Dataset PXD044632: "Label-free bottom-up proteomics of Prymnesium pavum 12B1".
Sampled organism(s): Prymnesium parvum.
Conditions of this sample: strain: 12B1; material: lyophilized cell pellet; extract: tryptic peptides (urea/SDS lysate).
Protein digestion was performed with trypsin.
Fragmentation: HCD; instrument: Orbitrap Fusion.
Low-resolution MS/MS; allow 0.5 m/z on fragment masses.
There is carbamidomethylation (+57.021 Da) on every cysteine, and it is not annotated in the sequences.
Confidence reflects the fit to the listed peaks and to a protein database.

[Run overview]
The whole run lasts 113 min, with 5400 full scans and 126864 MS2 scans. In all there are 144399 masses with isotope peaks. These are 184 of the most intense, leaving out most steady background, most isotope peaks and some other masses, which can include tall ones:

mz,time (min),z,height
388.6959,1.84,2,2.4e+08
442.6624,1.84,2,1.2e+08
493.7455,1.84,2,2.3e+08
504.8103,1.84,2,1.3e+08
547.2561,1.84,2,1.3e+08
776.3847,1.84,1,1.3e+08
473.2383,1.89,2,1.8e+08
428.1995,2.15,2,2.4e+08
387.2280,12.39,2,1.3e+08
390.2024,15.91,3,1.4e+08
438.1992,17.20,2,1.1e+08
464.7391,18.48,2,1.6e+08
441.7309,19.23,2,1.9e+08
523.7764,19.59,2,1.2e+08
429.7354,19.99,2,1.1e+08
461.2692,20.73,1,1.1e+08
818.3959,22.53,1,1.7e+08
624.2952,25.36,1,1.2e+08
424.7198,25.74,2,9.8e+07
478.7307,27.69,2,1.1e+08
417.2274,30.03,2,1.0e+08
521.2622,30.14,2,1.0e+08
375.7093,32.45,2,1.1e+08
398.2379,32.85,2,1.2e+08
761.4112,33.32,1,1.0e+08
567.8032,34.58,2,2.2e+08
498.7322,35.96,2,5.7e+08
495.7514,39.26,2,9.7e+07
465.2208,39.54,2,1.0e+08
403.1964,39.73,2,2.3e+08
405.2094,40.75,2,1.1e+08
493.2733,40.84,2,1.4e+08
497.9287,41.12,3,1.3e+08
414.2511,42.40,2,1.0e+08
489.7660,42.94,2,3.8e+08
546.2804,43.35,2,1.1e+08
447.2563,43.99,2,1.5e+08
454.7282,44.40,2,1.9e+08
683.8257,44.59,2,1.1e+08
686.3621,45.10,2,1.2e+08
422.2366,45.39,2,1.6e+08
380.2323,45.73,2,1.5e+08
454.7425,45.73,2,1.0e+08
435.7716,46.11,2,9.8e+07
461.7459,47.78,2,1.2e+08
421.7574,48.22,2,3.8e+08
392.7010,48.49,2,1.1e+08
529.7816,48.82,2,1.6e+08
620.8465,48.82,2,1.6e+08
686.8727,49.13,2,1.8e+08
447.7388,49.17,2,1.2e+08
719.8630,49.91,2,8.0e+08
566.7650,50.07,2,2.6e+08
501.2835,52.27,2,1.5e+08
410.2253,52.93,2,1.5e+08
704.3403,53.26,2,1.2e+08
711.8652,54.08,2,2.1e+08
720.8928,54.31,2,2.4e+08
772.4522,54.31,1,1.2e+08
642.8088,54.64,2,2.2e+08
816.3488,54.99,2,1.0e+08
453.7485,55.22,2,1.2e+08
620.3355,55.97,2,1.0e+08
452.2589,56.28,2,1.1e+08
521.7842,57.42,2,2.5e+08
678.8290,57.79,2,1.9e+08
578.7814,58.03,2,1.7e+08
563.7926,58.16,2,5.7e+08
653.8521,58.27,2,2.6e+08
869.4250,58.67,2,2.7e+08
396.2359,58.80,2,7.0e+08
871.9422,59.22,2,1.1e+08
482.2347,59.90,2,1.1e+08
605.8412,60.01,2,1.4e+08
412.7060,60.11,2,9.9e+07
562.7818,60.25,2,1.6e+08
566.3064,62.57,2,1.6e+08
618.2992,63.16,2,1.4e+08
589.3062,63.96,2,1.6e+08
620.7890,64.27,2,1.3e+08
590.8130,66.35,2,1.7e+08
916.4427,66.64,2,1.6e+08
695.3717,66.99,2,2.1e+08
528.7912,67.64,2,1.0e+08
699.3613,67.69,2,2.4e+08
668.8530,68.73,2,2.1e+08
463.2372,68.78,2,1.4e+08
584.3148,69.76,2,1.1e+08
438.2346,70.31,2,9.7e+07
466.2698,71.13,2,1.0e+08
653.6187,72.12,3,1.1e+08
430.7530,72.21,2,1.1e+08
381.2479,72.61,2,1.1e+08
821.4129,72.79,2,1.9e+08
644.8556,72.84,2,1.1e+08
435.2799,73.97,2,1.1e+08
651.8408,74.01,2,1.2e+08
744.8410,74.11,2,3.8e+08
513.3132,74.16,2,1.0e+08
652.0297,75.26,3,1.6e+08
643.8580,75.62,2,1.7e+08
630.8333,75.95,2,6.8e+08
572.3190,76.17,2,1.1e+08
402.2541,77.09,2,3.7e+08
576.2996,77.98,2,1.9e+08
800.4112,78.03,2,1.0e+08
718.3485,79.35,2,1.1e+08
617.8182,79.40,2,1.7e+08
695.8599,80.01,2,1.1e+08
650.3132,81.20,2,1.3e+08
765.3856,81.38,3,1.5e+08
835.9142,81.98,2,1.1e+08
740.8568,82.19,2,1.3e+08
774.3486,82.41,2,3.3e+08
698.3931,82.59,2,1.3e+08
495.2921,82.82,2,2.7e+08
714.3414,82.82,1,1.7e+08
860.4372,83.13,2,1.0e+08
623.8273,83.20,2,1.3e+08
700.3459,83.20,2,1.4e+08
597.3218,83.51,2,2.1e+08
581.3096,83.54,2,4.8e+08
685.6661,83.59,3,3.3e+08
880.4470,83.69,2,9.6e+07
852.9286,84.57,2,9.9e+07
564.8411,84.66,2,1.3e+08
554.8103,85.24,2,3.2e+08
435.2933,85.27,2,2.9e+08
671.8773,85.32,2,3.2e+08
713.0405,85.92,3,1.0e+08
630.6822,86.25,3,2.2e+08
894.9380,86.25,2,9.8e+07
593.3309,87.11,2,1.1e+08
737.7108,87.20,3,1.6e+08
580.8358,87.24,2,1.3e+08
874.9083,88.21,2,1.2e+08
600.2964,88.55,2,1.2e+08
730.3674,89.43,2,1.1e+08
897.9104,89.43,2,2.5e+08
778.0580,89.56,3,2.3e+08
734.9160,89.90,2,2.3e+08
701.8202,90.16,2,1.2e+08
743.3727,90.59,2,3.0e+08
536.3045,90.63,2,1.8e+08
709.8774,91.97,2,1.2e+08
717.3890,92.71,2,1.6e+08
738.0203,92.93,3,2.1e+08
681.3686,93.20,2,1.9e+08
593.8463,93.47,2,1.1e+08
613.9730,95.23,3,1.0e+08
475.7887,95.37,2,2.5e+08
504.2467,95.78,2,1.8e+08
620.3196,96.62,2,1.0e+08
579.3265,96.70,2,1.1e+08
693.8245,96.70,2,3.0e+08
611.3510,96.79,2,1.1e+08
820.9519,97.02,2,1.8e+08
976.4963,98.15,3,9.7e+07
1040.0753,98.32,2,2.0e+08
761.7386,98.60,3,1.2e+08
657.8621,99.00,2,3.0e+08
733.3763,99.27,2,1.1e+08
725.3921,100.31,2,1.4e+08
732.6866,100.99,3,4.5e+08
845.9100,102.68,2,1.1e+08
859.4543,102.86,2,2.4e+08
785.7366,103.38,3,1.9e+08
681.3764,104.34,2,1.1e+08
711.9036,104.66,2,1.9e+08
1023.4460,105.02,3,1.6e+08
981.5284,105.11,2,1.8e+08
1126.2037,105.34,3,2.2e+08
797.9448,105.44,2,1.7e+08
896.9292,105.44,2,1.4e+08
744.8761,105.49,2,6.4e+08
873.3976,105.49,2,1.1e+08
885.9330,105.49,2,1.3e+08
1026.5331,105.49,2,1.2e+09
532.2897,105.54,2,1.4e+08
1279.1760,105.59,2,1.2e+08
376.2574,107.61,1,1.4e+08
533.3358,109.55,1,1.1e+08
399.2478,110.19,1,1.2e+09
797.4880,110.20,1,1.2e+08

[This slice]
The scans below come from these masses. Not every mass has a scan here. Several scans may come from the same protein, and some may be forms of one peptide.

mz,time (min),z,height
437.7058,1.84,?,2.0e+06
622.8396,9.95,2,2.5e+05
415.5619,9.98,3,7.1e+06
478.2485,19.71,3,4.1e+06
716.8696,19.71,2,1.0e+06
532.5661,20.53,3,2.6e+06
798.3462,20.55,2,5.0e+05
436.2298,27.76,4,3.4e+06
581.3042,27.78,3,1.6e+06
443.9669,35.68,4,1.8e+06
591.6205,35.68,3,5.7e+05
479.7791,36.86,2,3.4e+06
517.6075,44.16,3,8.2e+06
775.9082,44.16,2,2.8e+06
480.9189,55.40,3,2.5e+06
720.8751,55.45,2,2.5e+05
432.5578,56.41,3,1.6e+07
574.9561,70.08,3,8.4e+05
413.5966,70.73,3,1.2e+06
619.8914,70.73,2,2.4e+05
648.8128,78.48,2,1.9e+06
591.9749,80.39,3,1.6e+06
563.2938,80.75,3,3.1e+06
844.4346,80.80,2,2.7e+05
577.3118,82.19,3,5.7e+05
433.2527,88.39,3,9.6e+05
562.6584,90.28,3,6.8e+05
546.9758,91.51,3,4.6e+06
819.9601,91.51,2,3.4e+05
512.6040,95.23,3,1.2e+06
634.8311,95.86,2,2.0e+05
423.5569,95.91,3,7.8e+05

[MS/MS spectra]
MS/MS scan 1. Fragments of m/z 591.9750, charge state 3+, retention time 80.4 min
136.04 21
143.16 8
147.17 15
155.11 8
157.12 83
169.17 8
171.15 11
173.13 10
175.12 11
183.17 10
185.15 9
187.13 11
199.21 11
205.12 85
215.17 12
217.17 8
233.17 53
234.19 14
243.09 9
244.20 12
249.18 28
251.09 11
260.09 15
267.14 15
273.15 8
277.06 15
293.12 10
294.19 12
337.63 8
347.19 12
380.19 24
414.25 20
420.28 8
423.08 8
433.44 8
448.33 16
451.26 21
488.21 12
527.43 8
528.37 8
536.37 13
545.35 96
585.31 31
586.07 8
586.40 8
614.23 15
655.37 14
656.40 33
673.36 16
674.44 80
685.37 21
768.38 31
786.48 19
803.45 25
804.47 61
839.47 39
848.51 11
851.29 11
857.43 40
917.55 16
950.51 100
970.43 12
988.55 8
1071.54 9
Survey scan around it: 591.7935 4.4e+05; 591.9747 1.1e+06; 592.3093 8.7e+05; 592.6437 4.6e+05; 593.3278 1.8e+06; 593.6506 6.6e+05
Ions assigned: {"147.17": "y1", "234.19": "y2", "347.19": "y3", "448.33": "y4", "545.35": "y5", "273.15": "y5^2+", "673.36": "y6", "804.47": "y7", "917.55": "y8", "988.55": "y9", "267.14": "b2", "380.19": "b3", "451.26": "b4", "614.23": "b5", "685.37": "b6", "857.43": "b8", "217.17": "y2-NH3", "656.40": "y6-NH3", "536.37": "y10-H2O^2+", "249.18": "b2-H2O", "768.38": "b7-H2O", "839.47": "b8-H2O", "420.28": "b8-H2O^2+", "786.48": "b7 or y7-H2O", "136.04": "immonium Y"}
First choice: EHLAYATALMQPTLSK
Posterior probability: 0.99
Next best: none found
Protein: ABC transporter domain-containing protein (AB1Y20_013293, A0AB34IN09)

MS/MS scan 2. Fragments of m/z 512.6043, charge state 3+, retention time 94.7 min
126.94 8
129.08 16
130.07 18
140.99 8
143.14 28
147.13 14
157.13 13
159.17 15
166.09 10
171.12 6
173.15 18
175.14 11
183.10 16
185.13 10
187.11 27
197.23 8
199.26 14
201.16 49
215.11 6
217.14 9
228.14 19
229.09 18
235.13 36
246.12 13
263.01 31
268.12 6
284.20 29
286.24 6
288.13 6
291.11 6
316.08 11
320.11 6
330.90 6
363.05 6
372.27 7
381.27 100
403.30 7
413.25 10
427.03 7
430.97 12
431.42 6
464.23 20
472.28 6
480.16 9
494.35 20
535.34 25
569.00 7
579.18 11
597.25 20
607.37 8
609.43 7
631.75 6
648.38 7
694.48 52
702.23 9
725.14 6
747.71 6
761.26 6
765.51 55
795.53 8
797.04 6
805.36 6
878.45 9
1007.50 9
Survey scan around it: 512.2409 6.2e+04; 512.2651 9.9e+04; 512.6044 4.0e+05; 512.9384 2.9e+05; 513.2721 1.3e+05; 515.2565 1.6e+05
Ions assigned: {"147.13": "y1", "284.20": "y2", "381.27": "y3", "494.35": "y4", "607.37": "y5", "694.48": "y6", "765.51": "y7", "878.45": "y8", "1007.50": "y9", "569.00": "y10^2+", "597.25": "y11^2+", "228.14": "b3", "129.08": "y1-H2O", "130.07": "y1-NH3", "372.27": "a5", "430.97": "y8-H2O^2+ or y12-H2O^3+"}
First choice: GGLDGEELASLLPHK
Posterior probability: 0.99
Next best: none found
Protein: Glucose-6-phosphate isomerase (AB1Y20_002933, A0AB34JAH5)

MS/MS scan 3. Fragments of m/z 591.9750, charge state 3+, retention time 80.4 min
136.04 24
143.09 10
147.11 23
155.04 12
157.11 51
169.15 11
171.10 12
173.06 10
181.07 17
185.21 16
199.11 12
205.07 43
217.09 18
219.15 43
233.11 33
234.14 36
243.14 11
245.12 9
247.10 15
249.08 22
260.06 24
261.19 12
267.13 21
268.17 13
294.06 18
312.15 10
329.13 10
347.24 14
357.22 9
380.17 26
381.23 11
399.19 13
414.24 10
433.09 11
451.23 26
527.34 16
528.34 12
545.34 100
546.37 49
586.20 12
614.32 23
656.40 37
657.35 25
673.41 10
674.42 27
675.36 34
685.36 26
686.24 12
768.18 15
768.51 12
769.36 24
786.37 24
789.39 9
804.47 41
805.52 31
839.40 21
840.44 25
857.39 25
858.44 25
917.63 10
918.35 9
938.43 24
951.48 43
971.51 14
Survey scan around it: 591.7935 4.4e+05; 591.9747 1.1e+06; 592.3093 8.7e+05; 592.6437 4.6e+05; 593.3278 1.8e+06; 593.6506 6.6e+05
Same precursor as scan 1 and at about the same time. The peaks in common include scan 1's b8, y1, y2, y3, y5, y6, y7 and y8.
Ions assigned: {"147.11": "y1", "234.14": "y2", "347.24": "y3", "545.34": "y5", "673.41": "y6", "804.47": "y7", "917.63": "y8", "267.13": "b2", "380.17": "b3", "451.23": "b4", "614.32": "b5", "685.36": "b6", "786.37": "b7", "857.39": "b8", "527.34": "y5-H2O", "656.40": "y6-NH3", "971.51": "y9-NH3", "249.08": "b2-H2O", "839.40": "b8-H2O", "136.04": "immonium Y", "686.24": "b6 isotope"}
First choice: EHLAYATALMQPTLSK
Posterior probability: 0.99
Next best: none found
Protein: ABC transporter domain-containing protein (AB1Y20_013293, A0AB34IN09)

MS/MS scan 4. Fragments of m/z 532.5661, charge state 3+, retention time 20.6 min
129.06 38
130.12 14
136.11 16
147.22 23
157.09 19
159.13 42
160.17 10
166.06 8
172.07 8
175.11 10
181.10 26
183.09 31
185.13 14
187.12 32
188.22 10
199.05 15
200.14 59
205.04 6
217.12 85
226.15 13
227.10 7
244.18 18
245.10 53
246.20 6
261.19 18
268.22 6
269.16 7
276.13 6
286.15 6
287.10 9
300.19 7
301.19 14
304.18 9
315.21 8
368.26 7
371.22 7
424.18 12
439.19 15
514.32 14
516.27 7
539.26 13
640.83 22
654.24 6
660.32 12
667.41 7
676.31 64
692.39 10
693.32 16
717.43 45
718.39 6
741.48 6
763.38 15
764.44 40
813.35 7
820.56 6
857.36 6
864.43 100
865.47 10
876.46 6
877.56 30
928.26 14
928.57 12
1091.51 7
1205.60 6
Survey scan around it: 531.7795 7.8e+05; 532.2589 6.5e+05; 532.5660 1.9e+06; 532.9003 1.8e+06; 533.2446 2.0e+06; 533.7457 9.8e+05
Ions assigned: {"147.22": "y1", "261.19": "y2", "424.18": "y3", "539.26": "y4", "654.24": "y5", "741.48": "y6", "371.22": "y6^2+", "640.83": "y12^2+", "676.31": "y13^2+", "245.10": "b2", "129.06": "y1-H2O", "244.18": "y2-NH3", "667.41": "y13-H2O^2+", "217.12": "a2", "136.11": "immonium Y"}
First choice: DEASRPAGASDDYNK
Posterior probability: 0.99
Next best: none found
Protein: ABC transporter domain-containing protein (AB1Y20_013293, A0AB34IN09)

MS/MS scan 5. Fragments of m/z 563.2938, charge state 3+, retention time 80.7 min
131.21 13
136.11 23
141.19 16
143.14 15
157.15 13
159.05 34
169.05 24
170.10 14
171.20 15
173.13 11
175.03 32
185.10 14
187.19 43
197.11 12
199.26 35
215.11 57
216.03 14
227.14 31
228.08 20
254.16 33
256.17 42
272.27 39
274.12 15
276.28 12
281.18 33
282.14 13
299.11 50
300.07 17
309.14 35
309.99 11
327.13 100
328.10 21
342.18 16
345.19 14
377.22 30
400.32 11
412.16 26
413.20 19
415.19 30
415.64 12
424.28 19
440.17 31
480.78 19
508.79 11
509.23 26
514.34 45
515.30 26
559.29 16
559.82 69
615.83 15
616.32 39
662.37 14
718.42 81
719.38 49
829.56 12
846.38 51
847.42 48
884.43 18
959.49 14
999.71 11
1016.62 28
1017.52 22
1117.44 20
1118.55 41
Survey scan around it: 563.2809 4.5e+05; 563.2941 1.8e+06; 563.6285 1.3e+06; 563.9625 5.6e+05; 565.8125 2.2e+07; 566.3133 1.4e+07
Ions assigned: {"175.03": "y1", "276.28": "y2", "377.22": "y3", "514.34": "y4", "718.42": "y6", "846.38": "y7", "959.49": "y8", "1016.62": "y9", "509.23": "y9^2+", "559.29": "y10^2+", "616.32": "y11^2+", "187.19": "b2", "274.12": "b3", "345.19": "b4", "157.15": "y1-H2O", "169.05": "b2-H2O", "256.17": "b3-H2O", "327.13": "b4-H2O", "159.05": "a2", "719.38": "y6 isotope", "1017.52": "y9 isotope"}
First choice: EGSALITGLQGFHTTR
Posterior probability: 0.99
Next best: none found
Protein: Intraflagellar transport protein 122 homolog (AB1Y20_010272, A0AB34K4D8)

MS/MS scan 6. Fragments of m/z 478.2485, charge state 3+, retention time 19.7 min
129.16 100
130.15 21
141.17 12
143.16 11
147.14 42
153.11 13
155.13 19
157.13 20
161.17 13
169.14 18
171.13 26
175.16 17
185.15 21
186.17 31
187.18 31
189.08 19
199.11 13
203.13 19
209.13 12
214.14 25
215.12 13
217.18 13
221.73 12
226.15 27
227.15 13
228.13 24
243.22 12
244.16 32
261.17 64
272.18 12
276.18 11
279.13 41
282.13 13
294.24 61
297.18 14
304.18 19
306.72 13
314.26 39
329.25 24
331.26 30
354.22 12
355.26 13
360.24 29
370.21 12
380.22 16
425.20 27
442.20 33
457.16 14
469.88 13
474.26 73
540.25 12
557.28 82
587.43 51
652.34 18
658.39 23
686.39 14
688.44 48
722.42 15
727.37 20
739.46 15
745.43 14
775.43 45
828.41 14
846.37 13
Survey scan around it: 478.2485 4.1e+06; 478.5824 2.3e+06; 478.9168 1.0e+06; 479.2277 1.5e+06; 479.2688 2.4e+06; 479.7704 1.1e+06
Ions assigned: {"147.14": "y1", "261.17": "y2", "360.24": "y3", "474.26": "y4", "587.43": "y5", "294.24": "y5^2+", "688.44": "y6", "775.43": "y7", "186.17": "b2", "243.22": "b3", "314.26": "b4", "442.20": "b5", "221.73": "b5^2+", "557.28": "b6", "279.13": "b6^2+", "658.39": "b7", "745.43": "b8", "846.37": "b9", "129.16": "y1-H2O", "244.16": "y2-NH3", "169.14": "b2-NH3", "226.15": "b3-NH3", "297.18": "b4-NH3", "425.20": "b5-NH3", "540.25": "b6-NH3", "727.37": "b8-H2O", "828.41": "b9-H2O"}
First choice: KGGAQDTSTLNVNK
Posterior probability: 0.99
Next best: none found
Protein: cGMP-dependent protein kinase (AB1Y20_012674, A0AB34ILH4)

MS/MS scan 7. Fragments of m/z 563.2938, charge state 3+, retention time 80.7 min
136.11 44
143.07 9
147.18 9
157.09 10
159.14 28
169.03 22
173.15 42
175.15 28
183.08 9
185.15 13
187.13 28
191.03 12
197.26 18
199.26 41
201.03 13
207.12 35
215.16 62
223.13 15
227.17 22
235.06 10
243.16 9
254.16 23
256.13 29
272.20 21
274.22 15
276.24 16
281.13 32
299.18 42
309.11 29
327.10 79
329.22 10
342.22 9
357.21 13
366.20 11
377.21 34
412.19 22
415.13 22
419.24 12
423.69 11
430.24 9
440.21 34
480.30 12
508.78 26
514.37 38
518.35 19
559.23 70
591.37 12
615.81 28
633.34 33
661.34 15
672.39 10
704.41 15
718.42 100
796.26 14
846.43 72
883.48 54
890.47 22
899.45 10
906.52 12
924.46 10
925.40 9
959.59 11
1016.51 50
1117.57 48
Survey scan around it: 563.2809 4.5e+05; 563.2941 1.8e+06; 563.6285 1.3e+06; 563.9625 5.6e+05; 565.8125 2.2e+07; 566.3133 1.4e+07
The same precursor as scan 5 and at about the same time. The peaks in common include that scan's y2, y3, y6, y7, y8, y9, y9^2+ and y10^2+.
Ions assigned: {"175.15": "y1", "276.24": "y2", "377.21": "y3", "661.34": "y5", "718.42": "y6", "846.43": "y7", "423.69": "y7^2+", "959.59": "y8", "480.30": "y8^2+", "1016.51": "y9", "508.78": "y9^2+", "1117.57": "y10", "559.23": "y10^2+", "615.81": "y11^2+", "187.13": "b2", "274.22": "b3", "157.09": "y1-H2O", "169.03": "b2-H2O", "256.13": "b3-H2O", "327.10": "b4-H2O", "440.21": "b5-H2O", "159.14": "a2", "430.24": "a5", "514.37": "y4 or b11^2+", "672.39": "b7 or y12^2+"}
First choice: EGSALITGLQGFHTTR
Posterior probability: 0.99
Next best: none found
Protein: Intraflagellar transport protein 122 homolog (AB1Y20_010272, A0AB34K4D8)

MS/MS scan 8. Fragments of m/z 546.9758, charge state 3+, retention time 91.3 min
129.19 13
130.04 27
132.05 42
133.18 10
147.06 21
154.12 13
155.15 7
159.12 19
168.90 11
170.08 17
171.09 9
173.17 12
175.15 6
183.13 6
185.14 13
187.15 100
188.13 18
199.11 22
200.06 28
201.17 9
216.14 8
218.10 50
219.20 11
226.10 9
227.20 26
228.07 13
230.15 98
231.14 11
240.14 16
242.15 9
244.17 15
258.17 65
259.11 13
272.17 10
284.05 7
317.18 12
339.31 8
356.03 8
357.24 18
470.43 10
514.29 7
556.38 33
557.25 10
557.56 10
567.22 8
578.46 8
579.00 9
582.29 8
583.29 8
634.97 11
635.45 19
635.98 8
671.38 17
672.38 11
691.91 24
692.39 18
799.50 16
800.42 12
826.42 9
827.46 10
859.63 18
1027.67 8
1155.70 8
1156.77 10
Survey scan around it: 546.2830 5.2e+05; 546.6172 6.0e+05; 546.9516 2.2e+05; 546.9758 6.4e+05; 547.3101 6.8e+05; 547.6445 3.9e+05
Ions assigned: {"147.06": "y1", "218.10": "y2", "317.18": "y3", "556.38": "y6", "671.38": "y7", "799.50": "y8", "514.29": "y10^2+", "1155.70": "y11", "578.46": "y11^2+", "634.97": "y12^2+", "691.91": "y13^2+", "258.17": "b2", "240.14": "b2-H2O", "230.15": "a2", "159.12": "immonium W", "557.25": "y6 isotope"}
First choice: AWLLENLKDPAAVAK
Posterior probability: 0.99
Next best: none found
Protein: Glucose-6-phosphate isomerase (AB1Y20_002933, A0AB34JAH5)

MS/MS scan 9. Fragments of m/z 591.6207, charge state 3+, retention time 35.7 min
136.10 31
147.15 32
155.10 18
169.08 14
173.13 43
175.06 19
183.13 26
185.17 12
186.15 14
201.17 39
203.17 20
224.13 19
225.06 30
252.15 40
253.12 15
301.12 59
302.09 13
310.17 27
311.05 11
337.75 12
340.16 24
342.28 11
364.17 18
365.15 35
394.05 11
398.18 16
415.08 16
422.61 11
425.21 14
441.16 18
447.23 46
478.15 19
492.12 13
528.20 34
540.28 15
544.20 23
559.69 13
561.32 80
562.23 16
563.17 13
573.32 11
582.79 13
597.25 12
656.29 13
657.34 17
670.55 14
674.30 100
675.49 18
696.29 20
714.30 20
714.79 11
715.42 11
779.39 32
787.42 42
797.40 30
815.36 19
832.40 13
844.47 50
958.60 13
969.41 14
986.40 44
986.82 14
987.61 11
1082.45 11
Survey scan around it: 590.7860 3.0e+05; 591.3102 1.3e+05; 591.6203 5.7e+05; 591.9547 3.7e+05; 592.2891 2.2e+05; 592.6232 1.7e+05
Ions assigned: {"147.15": "y1", "310.17": "y2", "447.23": "y3", "224.13": "y3^2+", "561.32": "y4", "674.30": "y5", "337.75": "y5^2+", "787.42": "y6", "844.47": "y7", "958.60": "y8", "201.17": "b2", "425.21": "b4", "540.28": "b5", "714.30": "b7", "815.36": "b8", "986.40": "b10", "657.34": "y5-NH3", "183.13": "b2-H2O", "696.29": "b7-H2O", "173.13": "a2", "136.10": "immonium Y", "562.23": "y4 isotope", "675.49": "y5 isotope"}
First choice: VTSHDSSTNGLINHYK
Posterior probability: 0.99
Next best: none found
Protein: Glucose-6-phosphate isomerase (AB1Y20_002933, A0AB34JAH5)

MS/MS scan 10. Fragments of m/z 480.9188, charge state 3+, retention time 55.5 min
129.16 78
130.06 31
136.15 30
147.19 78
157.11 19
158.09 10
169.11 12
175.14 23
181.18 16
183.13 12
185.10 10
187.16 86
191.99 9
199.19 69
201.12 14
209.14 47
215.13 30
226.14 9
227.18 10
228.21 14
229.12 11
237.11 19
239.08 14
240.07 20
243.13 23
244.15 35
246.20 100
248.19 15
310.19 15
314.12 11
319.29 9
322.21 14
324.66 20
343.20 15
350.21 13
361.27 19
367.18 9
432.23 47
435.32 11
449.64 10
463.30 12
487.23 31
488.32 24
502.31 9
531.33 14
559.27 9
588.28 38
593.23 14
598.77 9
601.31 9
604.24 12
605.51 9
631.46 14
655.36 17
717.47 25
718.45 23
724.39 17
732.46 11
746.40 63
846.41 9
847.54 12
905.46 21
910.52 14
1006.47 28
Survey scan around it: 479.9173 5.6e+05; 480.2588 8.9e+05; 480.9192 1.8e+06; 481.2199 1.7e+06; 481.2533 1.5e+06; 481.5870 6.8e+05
Ions assigned: {"147.19": "y1", "246.20": "y2", "361.27": "y3", "181.18": "y3^2+", "432.23": "y4", "531.33": "y5", "588.28": "y6", "717.47": "y7", "905.46": "y9", "1006.47": "y10", "227.18": "b2", "435.32": "b4", "724.39": "b7", "910.52": "b9", "129.16": "y1-H2O", "228.21": "y2-H2O", "343.20": "y3-H2O", "209.14": "b2-H2O", "199.19": "a2", "598.77": "b12^2+ or y12-H2O^2+"}
First choice: LLAHTGMEGVADVK
Posterior probability: 0.99
Next best: none found
Protein: ABC transporter domain-containing protein (AB1Y20_013293, A0AB34IN09)

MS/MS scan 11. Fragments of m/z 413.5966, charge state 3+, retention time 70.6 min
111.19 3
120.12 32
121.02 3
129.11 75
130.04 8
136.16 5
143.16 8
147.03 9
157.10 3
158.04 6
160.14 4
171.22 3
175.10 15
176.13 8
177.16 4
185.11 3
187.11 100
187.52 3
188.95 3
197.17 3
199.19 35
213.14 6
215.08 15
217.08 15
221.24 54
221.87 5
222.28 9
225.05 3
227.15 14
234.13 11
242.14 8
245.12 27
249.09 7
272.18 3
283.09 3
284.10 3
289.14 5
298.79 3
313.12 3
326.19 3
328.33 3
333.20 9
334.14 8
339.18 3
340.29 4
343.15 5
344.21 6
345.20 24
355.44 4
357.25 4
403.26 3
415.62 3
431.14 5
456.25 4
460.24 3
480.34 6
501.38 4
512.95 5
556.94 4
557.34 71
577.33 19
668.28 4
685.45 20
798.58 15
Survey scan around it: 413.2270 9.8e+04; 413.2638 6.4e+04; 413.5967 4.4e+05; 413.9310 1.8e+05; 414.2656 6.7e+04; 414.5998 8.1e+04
Ions assigned: {"175.10": "y1", "345.20": "y3", "460.24": "y4", "557.34": "y5", "685.45": "y6", "798.58": "y7", "456.25": "y8^2+", "512.95": "y9^2+", "215.08": "b2", "221.24": "b4^2+", "157.10": "y1-H2O", "197.17": "b2-H2O", "187.11": "a2", "333.20": "b6-NH3^2+ or b6-H2O^2+"}
First choice: TLLLIKPDAVR
Posterior probability: 0.99
Next best: none found
Protein: histidine--tRNA ligase (AB1Y20_017612, A0AB34JPY8)

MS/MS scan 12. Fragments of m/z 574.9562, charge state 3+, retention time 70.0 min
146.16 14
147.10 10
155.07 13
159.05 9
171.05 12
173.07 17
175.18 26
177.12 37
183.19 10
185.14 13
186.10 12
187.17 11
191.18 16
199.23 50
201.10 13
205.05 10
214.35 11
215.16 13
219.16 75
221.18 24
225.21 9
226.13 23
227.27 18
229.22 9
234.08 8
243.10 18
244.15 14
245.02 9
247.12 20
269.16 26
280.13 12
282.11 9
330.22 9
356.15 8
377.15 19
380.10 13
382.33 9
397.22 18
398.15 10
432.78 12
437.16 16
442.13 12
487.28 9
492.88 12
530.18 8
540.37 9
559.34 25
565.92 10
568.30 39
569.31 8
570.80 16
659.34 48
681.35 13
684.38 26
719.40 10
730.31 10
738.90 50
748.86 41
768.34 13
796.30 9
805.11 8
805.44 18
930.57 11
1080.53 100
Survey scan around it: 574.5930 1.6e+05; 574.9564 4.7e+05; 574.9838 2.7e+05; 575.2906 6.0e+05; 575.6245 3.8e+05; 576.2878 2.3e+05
Ions assigned: {"175.18": "y1", "437.16": "y3", "568.30": "y4", "681.35": "y5", "768.34": "y6", "1080.53": "y9", "738.90": "y13^2+", "247.12": "b2", "219.16": "a2", "569.31": "y4 isotope"}
First choice: VFPGNKPTNSIMFDR
Posterior probability: 0.99
Next best: none found
Protein: Glucose-6-phosphate isomerase (AB1Y20_002933, A0AB34JAH5)

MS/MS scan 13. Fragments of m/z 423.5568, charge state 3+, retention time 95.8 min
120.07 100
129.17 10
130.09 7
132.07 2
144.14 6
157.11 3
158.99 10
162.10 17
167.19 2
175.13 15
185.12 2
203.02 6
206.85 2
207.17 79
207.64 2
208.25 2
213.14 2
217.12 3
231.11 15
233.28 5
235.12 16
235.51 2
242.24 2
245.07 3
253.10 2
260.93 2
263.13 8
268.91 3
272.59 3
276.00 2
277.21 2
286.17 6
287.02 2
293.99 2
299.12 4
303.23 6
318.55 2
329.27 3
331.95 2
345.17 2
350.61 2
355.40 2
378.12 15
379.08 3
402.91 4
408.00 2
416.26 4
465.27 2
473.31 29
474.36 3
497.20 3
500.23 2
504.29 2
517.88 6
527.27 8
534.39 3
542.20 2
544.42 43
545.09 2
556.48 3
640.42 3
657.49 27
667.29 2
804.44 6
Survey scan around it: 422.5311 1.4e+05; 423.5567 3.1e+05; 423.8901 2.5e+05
Ions assigned: {"175.13": "y1", "303.23": "y2", "416.26": "y3", "473.31": "y4", "544.42": "y5", "657.49": "y6", "329.27": "y6^2+", "804.44": "y7", "402.91": "y7^2+", "517.88": "y9^2+", "235.12": "b2", "465.27": "b4", "157.11": "y1-H2O", "286.17": "y2-NH3", "217.12": "b2-H2O", "207.17": "a2", "120.07": "immonium F", "474.36": "y4 isotope"}
First choice: SFDDFLAGLKR
Posterior probability: 0.99
Next best: none found
Protein: Uncharacterized protein (AB1Y20_006499, A0AB34IXM1)

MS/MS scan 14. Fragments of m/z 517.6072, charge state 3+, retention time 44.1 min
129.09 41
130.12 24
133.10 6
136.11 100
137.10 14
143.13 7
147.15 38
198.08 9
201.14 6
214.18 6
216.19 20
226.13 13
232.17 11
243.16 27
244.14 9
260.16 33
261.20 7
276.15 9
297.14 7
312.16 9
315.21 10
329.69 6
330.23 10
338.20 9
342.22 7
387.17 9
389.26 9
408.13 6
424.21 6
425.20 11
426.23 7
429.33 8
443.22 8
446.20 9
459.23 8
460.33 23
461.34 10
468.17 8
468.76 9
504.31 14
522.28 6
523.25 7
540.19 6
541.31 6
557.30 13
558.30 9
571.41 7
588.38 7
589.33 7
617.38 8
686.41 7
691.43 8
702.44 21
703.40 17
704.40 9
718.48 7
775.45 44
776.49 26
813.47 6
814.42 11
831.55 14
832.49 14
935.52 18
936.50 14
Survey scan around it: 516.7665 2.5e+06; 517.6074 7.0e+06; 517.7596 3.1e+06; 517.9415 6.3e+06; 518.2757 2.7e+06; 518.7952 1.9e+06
Ions assigned: {"147.15": "y1", "260.16": "y2", "460.33": "y4", "588.38": "y5", "702.44": "y6", "831.55": "y7", "216.19": "b2", "315.21": "b3", "429.33": "b4", "557.30": "b5", "425.20": "b7^2+", "129.09": "y1-H2O", "243.16": "y2-NH3", "443.22": "y4-NH3", "571.41": "y5-NH3", "813.47": "y7-H2O", "814.42": "y7-NH3", "198.08": "b2-H2O", "297.14": "b3-H2O", "136.11": "immonium Y", "461.34": "y4 isotope"}
First choice: SKVNQYENQSLIK
Posterior probability: 0.99
Next best: none found
Protein: 60S ribosomal protein L35a (AB1Y20_010896, A0AB34ISS4)

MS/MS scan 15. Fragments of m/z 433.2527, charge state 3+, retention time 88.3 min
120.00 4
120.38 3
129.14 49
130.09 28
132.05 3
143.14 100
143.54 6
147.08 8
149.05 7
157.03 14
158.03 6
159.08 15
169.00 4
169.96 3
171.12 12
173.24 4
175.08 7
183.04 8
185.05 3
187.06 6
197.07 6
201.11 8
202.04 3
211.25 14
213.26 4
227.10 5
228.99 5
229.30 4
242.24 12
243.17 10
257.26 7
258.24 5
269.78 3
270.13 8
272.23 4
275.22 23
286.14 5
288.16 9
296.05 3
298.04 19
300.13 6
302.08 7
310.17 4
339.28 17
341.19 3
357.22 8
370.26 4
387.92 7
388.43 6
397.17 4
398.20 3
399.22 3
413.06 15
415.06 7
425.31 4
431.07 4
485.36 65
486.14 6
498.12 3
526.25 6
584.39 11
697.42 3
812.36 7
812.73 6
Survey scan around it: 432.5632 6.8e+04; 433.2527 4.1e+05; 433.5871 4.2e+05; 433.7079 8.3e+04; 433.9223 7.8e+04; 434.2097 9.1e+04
Ions assigned: {"147.08": "y1", "275.22": "y2", "388.43": "y3", "485.36": "y4", "584.39": "y5", "697.42": "y6", "171.12": "b2", "300.13": "b3", "129.14": "y1-H2O", "370.26": "y3-H2O", "143.14": "a2", "159.08": "immonium W"}
First choice: GIEWDLVPLKK
Posterior probability: 0.99
Next best: none found
Protein: cGMP-dependent protein kinase (AB1Y20_012674, A0AB34ILH4)

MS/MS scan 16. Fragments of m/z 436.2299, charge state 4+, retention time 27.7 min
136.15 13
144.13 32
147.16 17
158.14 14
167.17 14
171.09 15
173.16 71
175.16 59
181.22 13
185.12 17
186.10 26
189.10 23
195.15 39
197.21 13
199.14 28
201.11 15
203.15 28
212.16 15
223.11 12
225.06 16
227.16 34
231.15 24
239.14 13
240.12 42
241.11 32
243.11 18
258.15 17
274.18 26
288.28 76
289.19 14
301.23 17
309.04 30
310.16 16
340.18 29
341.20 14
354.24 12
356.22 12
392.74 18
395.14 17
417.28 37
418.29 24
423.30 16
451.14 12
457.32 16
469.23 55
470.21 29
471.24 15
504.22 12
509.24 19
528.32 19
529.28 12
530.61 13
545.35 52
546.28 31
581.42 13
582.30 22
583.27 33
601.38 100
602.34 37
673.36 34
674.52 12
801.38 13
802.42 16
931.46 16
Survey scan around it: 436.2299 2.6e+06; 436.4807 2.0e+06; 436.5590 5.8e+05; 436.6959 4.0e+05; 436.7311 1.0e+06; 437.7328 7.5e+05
Ions assigned: {"175.16": "y1", "288.28": "y2", "417.28": "y3", "545.35": "y4", "673.36": "y5", "801.38": "y6", "530.61": "y8^2+", "243.11": "b3", "340.18": "b4", "469.23": "b5", "582.30": "b6", "158.14": "y1-NH3", "528.32": "y4-NH3", "674.52": "y5 isotope"}
First choice: GGKPELTEEQKQEIR
Posterior probability: 0.99
Next best: none found
Protein: EF-hand domain-containing protein (AB1Y20_008037, A0AB34IT87)

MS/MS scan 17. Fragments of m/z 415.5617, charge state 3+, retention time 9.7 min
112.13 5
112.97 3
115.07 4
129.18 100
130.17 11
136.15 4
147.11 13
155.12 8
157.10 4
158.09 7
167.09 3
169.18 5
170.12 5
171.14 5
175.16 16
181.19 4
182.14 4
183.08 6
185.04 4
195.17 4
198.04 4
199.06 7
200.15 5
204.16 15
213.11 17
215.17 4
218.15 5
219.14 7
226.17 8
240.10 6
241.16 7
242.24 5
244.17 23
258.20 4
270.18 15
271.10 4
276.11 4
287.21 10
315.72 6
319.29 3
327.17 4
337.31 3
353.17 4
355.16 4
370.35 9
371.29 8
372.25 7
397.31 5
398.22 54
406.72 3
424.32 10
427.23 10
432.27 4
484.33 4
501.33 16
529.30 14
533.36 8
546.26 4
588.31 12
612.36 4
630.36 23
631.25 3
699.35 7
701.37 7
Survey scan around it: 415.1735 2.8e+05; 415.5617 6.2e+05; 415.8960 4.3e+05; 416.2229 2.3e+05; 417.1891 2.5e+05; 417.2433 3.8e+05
Ions assigned: {"147.11": "y1", "244.17": "y2", "501.33": "y4", "588.31": "y5", "424.32": "y7^2+", "270.18": "b2", "398.22": "b3", "529.30": "b4", "226.17": "y2-H2O", "370.35": "a3", "129.18": "a1 or y1-H2O"}
First choice: RLQMQSEKPK
Posterior probability: 0.99
Next best: none found
Protein: ADP/ATP translocase (E6Y2P6)

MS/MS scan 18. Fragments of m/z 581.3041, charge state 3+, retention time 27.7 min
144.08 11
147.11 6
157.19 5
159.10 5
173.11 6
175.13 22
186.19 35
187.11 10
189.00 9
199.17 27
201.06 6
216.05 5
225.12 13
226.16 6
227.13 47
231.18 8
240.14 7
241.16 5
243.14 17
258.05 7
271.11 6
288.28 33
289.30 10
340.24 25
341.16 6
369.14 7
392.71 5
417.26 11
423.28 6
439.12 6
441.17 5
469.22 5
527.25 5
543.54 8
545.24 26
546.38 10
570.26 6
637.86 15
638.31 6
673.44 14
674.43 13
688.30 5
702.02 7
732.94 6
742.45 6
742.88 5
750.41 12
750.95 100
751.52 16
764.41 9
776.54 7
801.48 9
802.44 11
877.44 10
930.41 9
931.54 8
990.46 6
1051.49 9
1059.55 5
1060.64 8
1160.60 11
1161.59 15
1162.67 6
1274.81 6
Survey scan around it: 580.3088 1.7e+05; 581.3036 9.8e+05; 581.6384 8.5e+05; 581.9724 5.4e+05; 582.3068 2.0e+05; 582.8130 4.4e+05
Same neutral mass as scan 16, at another charge and at about the same time. Shared peaks include scan 16's b4, b5, y1, y2, y3, y4, y5 and y6.
Ions assigned: {"175.13": "y1", "288.28": "y2", "417.26": "y3", "545.24": "y4", "673.44": "y5", "801.48": "y6", "930.41": "y7", "1059.55": "y8", "1160.60": "y9", "702.02": "y11^2+", "750.41": "y12^2+", "543.54": "y13^3+", "243.14": "b3", "340.24": "b4", "469.22": "b5", "157.19": "y1-H2O", "271.11": "y2-NH3", "225.12": "b3-H2O", "1051.49": "b10-H2O", "546.38": "y4 isotope"}
First choice: GGKPELTEEQKQEIR
Posterior probability: 0.99
Next best: none found
Protein: EF-hand domain-containing protein (AB1Y20_008037, A0AB34IT87)

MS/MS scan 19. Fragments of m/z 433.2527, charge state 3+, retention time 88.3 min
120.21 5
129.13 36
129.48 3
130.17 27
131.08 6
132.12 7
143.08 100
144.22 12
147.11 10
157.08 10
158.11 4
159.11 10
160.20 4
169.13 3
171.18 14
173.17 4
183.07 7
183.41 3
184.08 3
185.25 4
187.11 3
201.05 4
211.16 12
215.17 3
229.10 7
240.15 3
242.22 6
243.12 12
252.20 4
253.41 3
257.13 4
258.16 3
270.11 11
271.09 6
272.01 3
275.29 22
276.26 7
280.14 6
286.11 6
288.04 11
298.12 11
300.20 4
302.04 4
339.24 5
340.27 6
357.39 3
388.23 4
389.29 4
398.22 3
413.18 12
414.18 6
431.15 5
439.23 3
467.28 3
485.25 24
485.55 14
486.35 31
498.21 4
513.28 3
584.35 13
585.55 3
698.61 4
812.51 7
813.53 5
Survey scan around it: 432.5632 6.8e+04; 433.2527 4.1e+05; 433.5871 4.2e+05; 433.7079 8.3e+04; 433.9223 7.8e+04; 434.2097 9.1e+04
The same precursor as scan 15 and at about the same time. Recurring here: scan 15's b2, b3, y1, y2, y3, y4 and y5.
Ions assigned: {"147.11": "y1", "275.29": "y2", "388.23": "y3", "485.25": "y4", "243.12": "y4^2+", "584.35": "y5", "812.51": "y7", "171.18": "b2", "300.20": "b3", "486.35": "b4", "129.13": "y1-H2O", "143.08": "a2", "159.11": "immonium W", "585.55": "y5 isotope"}
First choice: GIEWDLVPLKK
Posterior probability: 0.99
Next best: none found
Protein: cGMP-dependent protein kinase (AB1Y20_012674, A0AB34ILH4)

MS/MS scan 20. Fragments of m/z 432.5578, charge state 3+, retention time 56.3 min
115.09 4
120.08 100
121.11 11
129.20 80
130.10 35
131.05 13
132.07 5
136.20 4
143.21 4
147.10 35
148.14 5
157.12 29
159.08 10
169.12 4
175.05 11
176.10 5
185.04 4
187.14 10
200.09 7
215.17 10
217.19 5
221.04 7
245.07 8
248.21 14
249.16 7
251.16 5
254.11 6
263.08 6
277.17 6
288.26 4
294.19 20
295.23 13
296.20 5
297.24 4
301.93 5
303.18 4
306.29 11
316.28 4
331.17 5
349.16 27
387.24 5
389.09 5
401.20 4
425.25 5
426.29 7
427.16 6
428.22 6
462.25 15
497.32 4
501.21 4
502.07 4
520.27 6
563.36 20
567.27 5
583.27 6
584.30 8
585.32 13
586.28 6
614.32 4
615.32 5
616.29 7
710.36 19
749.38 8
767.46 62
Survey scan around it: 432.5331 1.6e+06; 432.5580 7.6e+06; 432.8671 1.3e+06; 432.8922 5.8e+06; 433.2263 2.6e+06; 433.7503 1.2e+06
Ions assigned: {"147.10": "y1", "294.19": "y2", "425.25": "y3", "583.27": "y5", "185.04": "b2", "428.22": "b4", "614.32": "b6", "129.20": "y1-H2O", "157.12": "a2 or b3^2+", "120.08": "immonium F"}
First choice: IAKDEGVSAMFK
Posterior probability: 0.99
Next best: none found
Protein: ADP/ATP translocase (E6Y2P6)

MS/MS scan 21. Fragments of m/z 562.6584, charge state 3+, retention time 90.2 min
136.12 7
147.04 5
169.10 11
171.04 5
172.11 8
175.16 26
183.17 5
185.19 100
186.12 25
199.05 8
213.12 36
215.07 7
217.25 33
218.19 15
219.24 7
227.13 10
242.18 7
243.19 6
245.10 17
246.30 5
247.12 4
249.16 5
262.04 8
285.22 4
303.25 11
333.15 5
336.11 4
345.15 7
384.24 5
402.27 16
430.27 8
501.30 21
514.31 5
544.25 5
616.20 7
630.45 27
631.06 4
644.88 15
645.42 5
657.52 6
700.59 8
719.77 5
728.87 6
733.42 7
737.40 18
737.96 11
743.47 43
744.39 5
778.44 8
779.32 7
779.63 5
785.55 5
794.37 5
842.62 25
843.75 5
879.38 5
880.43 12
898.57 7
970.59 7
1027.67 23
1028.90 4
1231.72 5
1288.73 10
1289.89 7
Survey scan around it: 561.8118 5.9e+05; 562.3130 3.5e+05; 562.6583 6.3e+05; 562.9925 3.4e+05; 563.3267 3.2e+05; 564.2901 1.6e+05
Ions assigned: {"175.16": "y1", "303.25": "y2", "402.27": "y3", "501.30": "y4", "630.45": "y5", "743.47": "y6", "842.62": "y7", "970.59": "y8", "1027.67": "y9", "514.31": "y9^2+", "1231.72": "y11", "1288.73": "y12", "644.88": "y12^2+", "737.40": "y14^2+", "213.12": "b2", "285.22": "y2-H2O", "384.24": "y3-H2O", "185.19": "a2", "242.18": "a3", "744.39": "y6 isotope", "843.75": "y7 isotope", "1289.89": "y12 isotope"}
First choice: VLGQGGFGQVLEVVKR
Posterior probability: 0.99
Next best: none found
Protein: cGMP-dependent protein kinase (AB1Y20_012674, A0AB34ILH4)

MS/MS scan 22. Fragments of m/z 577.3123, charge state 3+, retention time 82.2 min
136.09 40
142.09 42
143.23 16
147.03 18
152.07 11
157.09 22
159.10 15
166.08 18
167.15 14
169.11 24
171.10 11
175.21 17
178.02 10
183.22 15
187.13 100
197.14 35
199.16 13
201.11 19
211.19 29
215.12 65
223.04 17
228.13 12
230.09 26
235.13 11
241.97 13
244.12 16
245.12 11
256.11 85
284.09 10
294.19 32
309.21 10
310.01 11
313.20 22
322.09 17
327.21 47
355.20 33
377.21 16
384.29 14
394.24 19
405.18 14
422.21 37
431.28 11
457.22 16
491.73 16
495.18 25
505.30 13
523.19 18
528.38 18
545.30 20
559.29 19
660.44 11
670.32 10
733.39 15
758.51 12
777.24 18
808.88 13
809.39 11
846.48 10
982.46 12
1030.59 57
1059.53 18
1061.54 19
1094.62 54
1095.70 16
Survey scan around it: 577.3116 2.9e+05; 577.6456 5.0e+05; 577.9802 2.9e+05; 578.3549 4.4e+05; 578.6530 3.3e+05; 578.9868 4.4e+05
Ions assigned: {"147.03": "y1", "294.19": "y2", "457.22": "y3", "670.32": "y5", "1094.62": "y9", "758.51": "y13^2+", "808.88": "y14^2+", "215.12": "b2", "733.39": "b7", "846.48": "b8", "197.14": "b2-H2O", "187.13": "a2", "136.09": "immonium Y", "1095.70": "y9 isotope"}
First choice: ITLNGHPLTLNVYM[+15.9949]K
Posterior probability: 0.99
Next best: none found
Protein: ABC transporter domain-containing protein (AB1Y20_013293, A0AB34IN09)

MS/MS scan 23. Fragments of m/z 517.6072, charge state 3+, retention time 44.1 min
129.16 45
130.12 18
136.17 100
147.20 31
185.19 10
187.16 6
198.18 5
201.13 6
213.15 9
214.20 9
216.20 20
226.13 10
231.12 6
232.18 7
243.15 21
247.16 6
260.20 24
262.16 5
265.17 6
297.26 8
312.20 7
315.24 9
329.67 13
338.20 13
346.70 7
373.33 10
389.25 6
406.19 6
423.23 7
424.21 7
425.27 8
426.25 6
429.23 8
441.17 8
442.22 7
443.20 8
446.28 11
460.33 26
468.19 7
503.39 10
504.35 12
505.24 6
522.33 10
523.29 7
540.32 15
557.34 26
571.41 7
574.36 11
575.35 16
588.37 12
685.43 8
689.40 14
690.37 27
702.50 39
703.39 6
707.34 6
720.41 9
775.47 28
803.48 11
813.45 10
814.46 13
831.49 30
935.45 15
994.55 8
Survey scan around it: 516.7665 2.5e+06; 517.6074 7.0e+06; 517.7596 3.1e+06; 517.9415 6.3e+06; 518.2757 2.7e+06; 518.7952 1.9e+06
The same precursor as scan 14 and at about the same time. Shared peaks include that scan's b5, b7^2+, y1, y2, y4, y5, y6 and y7.
Ions assigned: {"147.20": "y1", "260.20": "y2", "373.33": "y3", "187.16": "y3^2+", "460.33": "y4", "588.37": "y5", "702.50": "y6", "831.49": "y7", "994.55": "y8", "216.20": "b2", "315.24": "b3", "429.23": "b4", "557.34": "b5", "720.41": "b6", "425.27": "b7^2+", "129.16": "y1-H2O", "243.15": "y2-NH3", "571.41": "y5-NH3", "685.43": "y6-NH3", "813.45": "y7-H2O", "814.46": "y7-NH3", "198.18": "b2-H2O", "297.26": "b3-H2O", "540.32": "b5-NH3", "136.17": "immonium Y"}
First choice: SKVNQYENQSLIK
Posterior probability: 0.99
Next best: none found
Protein: 60S ribosomal protein L35a (AB1Y20_010896, A0AB34ISS4)

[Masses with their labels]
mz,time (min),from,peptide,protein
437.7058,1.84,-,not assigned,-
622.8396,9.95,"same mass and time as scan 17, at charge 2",RLQMQSEKPK,ADP/ATP translocase (E6Y2P6)
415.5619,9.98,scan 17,RLQMQSEKPK,ADP/ATP translocase (E6Y2P6)
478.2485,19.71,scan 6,KGGAQDTSTLNVNK,cGMP-dependent protein kinase (A0AB34ILH4)
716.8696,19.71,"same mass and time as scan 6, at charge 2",KGGAQDTSTLNVNK,cGMP-dependent protein kinase (A0AB34ILH4)
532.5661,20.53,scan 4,DEASRPAGASDDYNK,ABC transporter domain-containing protein (A0AB34IN09)
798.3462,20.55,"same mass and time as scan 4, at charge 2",DEASRPAGASDDYNK,ABC transporter domain-containing protein (A0AB34IN09)
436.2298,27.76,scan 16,GGKPELTEEQKQEIR,EF-hand domain-containing protein (A0AB34IT87)
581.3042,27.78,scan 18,GGKPELTEEQKQEIR,EF-hand domain-containing protein (A0AB34IT87)
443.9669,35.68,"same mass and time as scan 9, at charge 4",VTSHDSSTNGLINHYK,Glucose-6-phosphate isomerase (A0AB34JAH5)
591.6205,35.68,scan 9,VTSHDSSTNGLINHYK,Glucose-6-phosphate isomerase (A0AB34JAH5)
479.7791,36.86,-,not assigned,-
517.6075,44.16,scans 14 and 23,SKVNQYENQSLIK,60S ribosomal protein L35a (A0AB34ISS4)
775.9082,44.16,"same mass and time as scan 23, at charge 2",SKVNQYENQSLIK,60S ribosomal protein L35a (A0AB34ISS4)
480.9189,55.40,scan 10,LLAHTGMEGVADVK,ABC transporter domain-containing protein (A0AB34IN09)
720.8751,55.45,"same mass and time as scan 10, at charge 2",LLAHTGMEGVADVK,ABC transporter domain-containing protein (A0AB34IN09)
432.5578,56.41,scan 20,IAKDEGVSAMFK,ADP/ATP translocase (E6Y2P6)
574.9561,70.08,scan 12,VFPGNKPTNSIMFDR,Glucose-6-phosphate isomerase (A0AB34JAH5)
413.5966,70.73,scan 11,TLLLIKPDAVR,histidine--tRNA ligase (A0AB34JPY8)
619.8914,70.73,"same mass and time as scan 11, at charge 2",TLLLIKPDAVR,histidine--tRNA ligase (A0AB34JPY8)
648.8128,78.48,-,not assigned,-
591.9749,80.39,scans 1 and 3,EHLAYATALMQPTLSK,ABC transporter domain-containing protein (A0AB34IN09)
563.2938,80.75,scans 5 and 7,EGSALITGLQGFHTTR,Intraflagellar transport protein 122 homolog (A0AB34K4D8)
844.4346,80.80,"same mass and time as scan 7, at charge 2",EGSALITGLQGFHTTR,Intraflagellar transport protein 122 homolog (A0AB34K4D8)
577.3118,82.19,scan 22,ITLNGHPLTLNVYM[+15.9949]K,ABC transporter domain-containing protein (A0AB34IN09)
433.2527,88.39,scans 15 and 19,GIEWDLVPLKK,cGMP-dependent protein kinase (A0AB34ILH4)
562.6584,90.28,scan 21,VLGQGGFGQVLEVVKR,cGMP-dependent protein kinase (A0AB34ILH4)
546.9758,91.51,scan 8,AWLLENLKDPAAVAK,Glucose-6-phosphate isomerase (A0AB34JAH5)
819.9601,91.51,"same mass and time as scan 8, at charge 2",AWLLENLKDPAAVAK,Glucose-6-phosphate isomerase (A0AB34JAH5)
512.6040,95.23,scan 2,GGLDGEELASLLPHK,Glucose-6-phosphate isomerase (A0AB34JAH5)
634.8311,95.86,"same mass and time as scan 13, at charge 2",SFDDFLAGLKR,Uncharacterized protein (A0AB34IXM1)
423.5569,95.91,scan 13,SFDDFLAGLKR,Uncharacterized protein (A0AB34IXM1)

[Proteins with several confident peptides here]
- Scans 1, 3, 4, 10 and 22: 4 peptides of ABC transporter domain-containing protein (AB1Y20_013293, A0AB34IN09). These scans cover residues 65-79, 123-136, 741-756 and 1274-1288 of its 1292 residues.
- Scans 2, 8, 9 and 12: 4 peptides of Glucose-6-phosphate isomerase (AB1Y20_002933, A0AB34JAH5). These scans cover residues 239-253, 462-491 and 545-560 of its 578 residues.
- Scans 6, 15, 19 and 21: 3 peptides of cGMP-dependent protein kinase (AB1Y20_012674, A0AB34ILH4). These scans cover residues 250-263, 732-747 and 986-996 of its 1065 residues.
- Scans 17 and 20: 2 peptides of ADP/ATP translocase (E6Y2P6). These scans cover residues 302-311 and 326-337 of its 365 residues.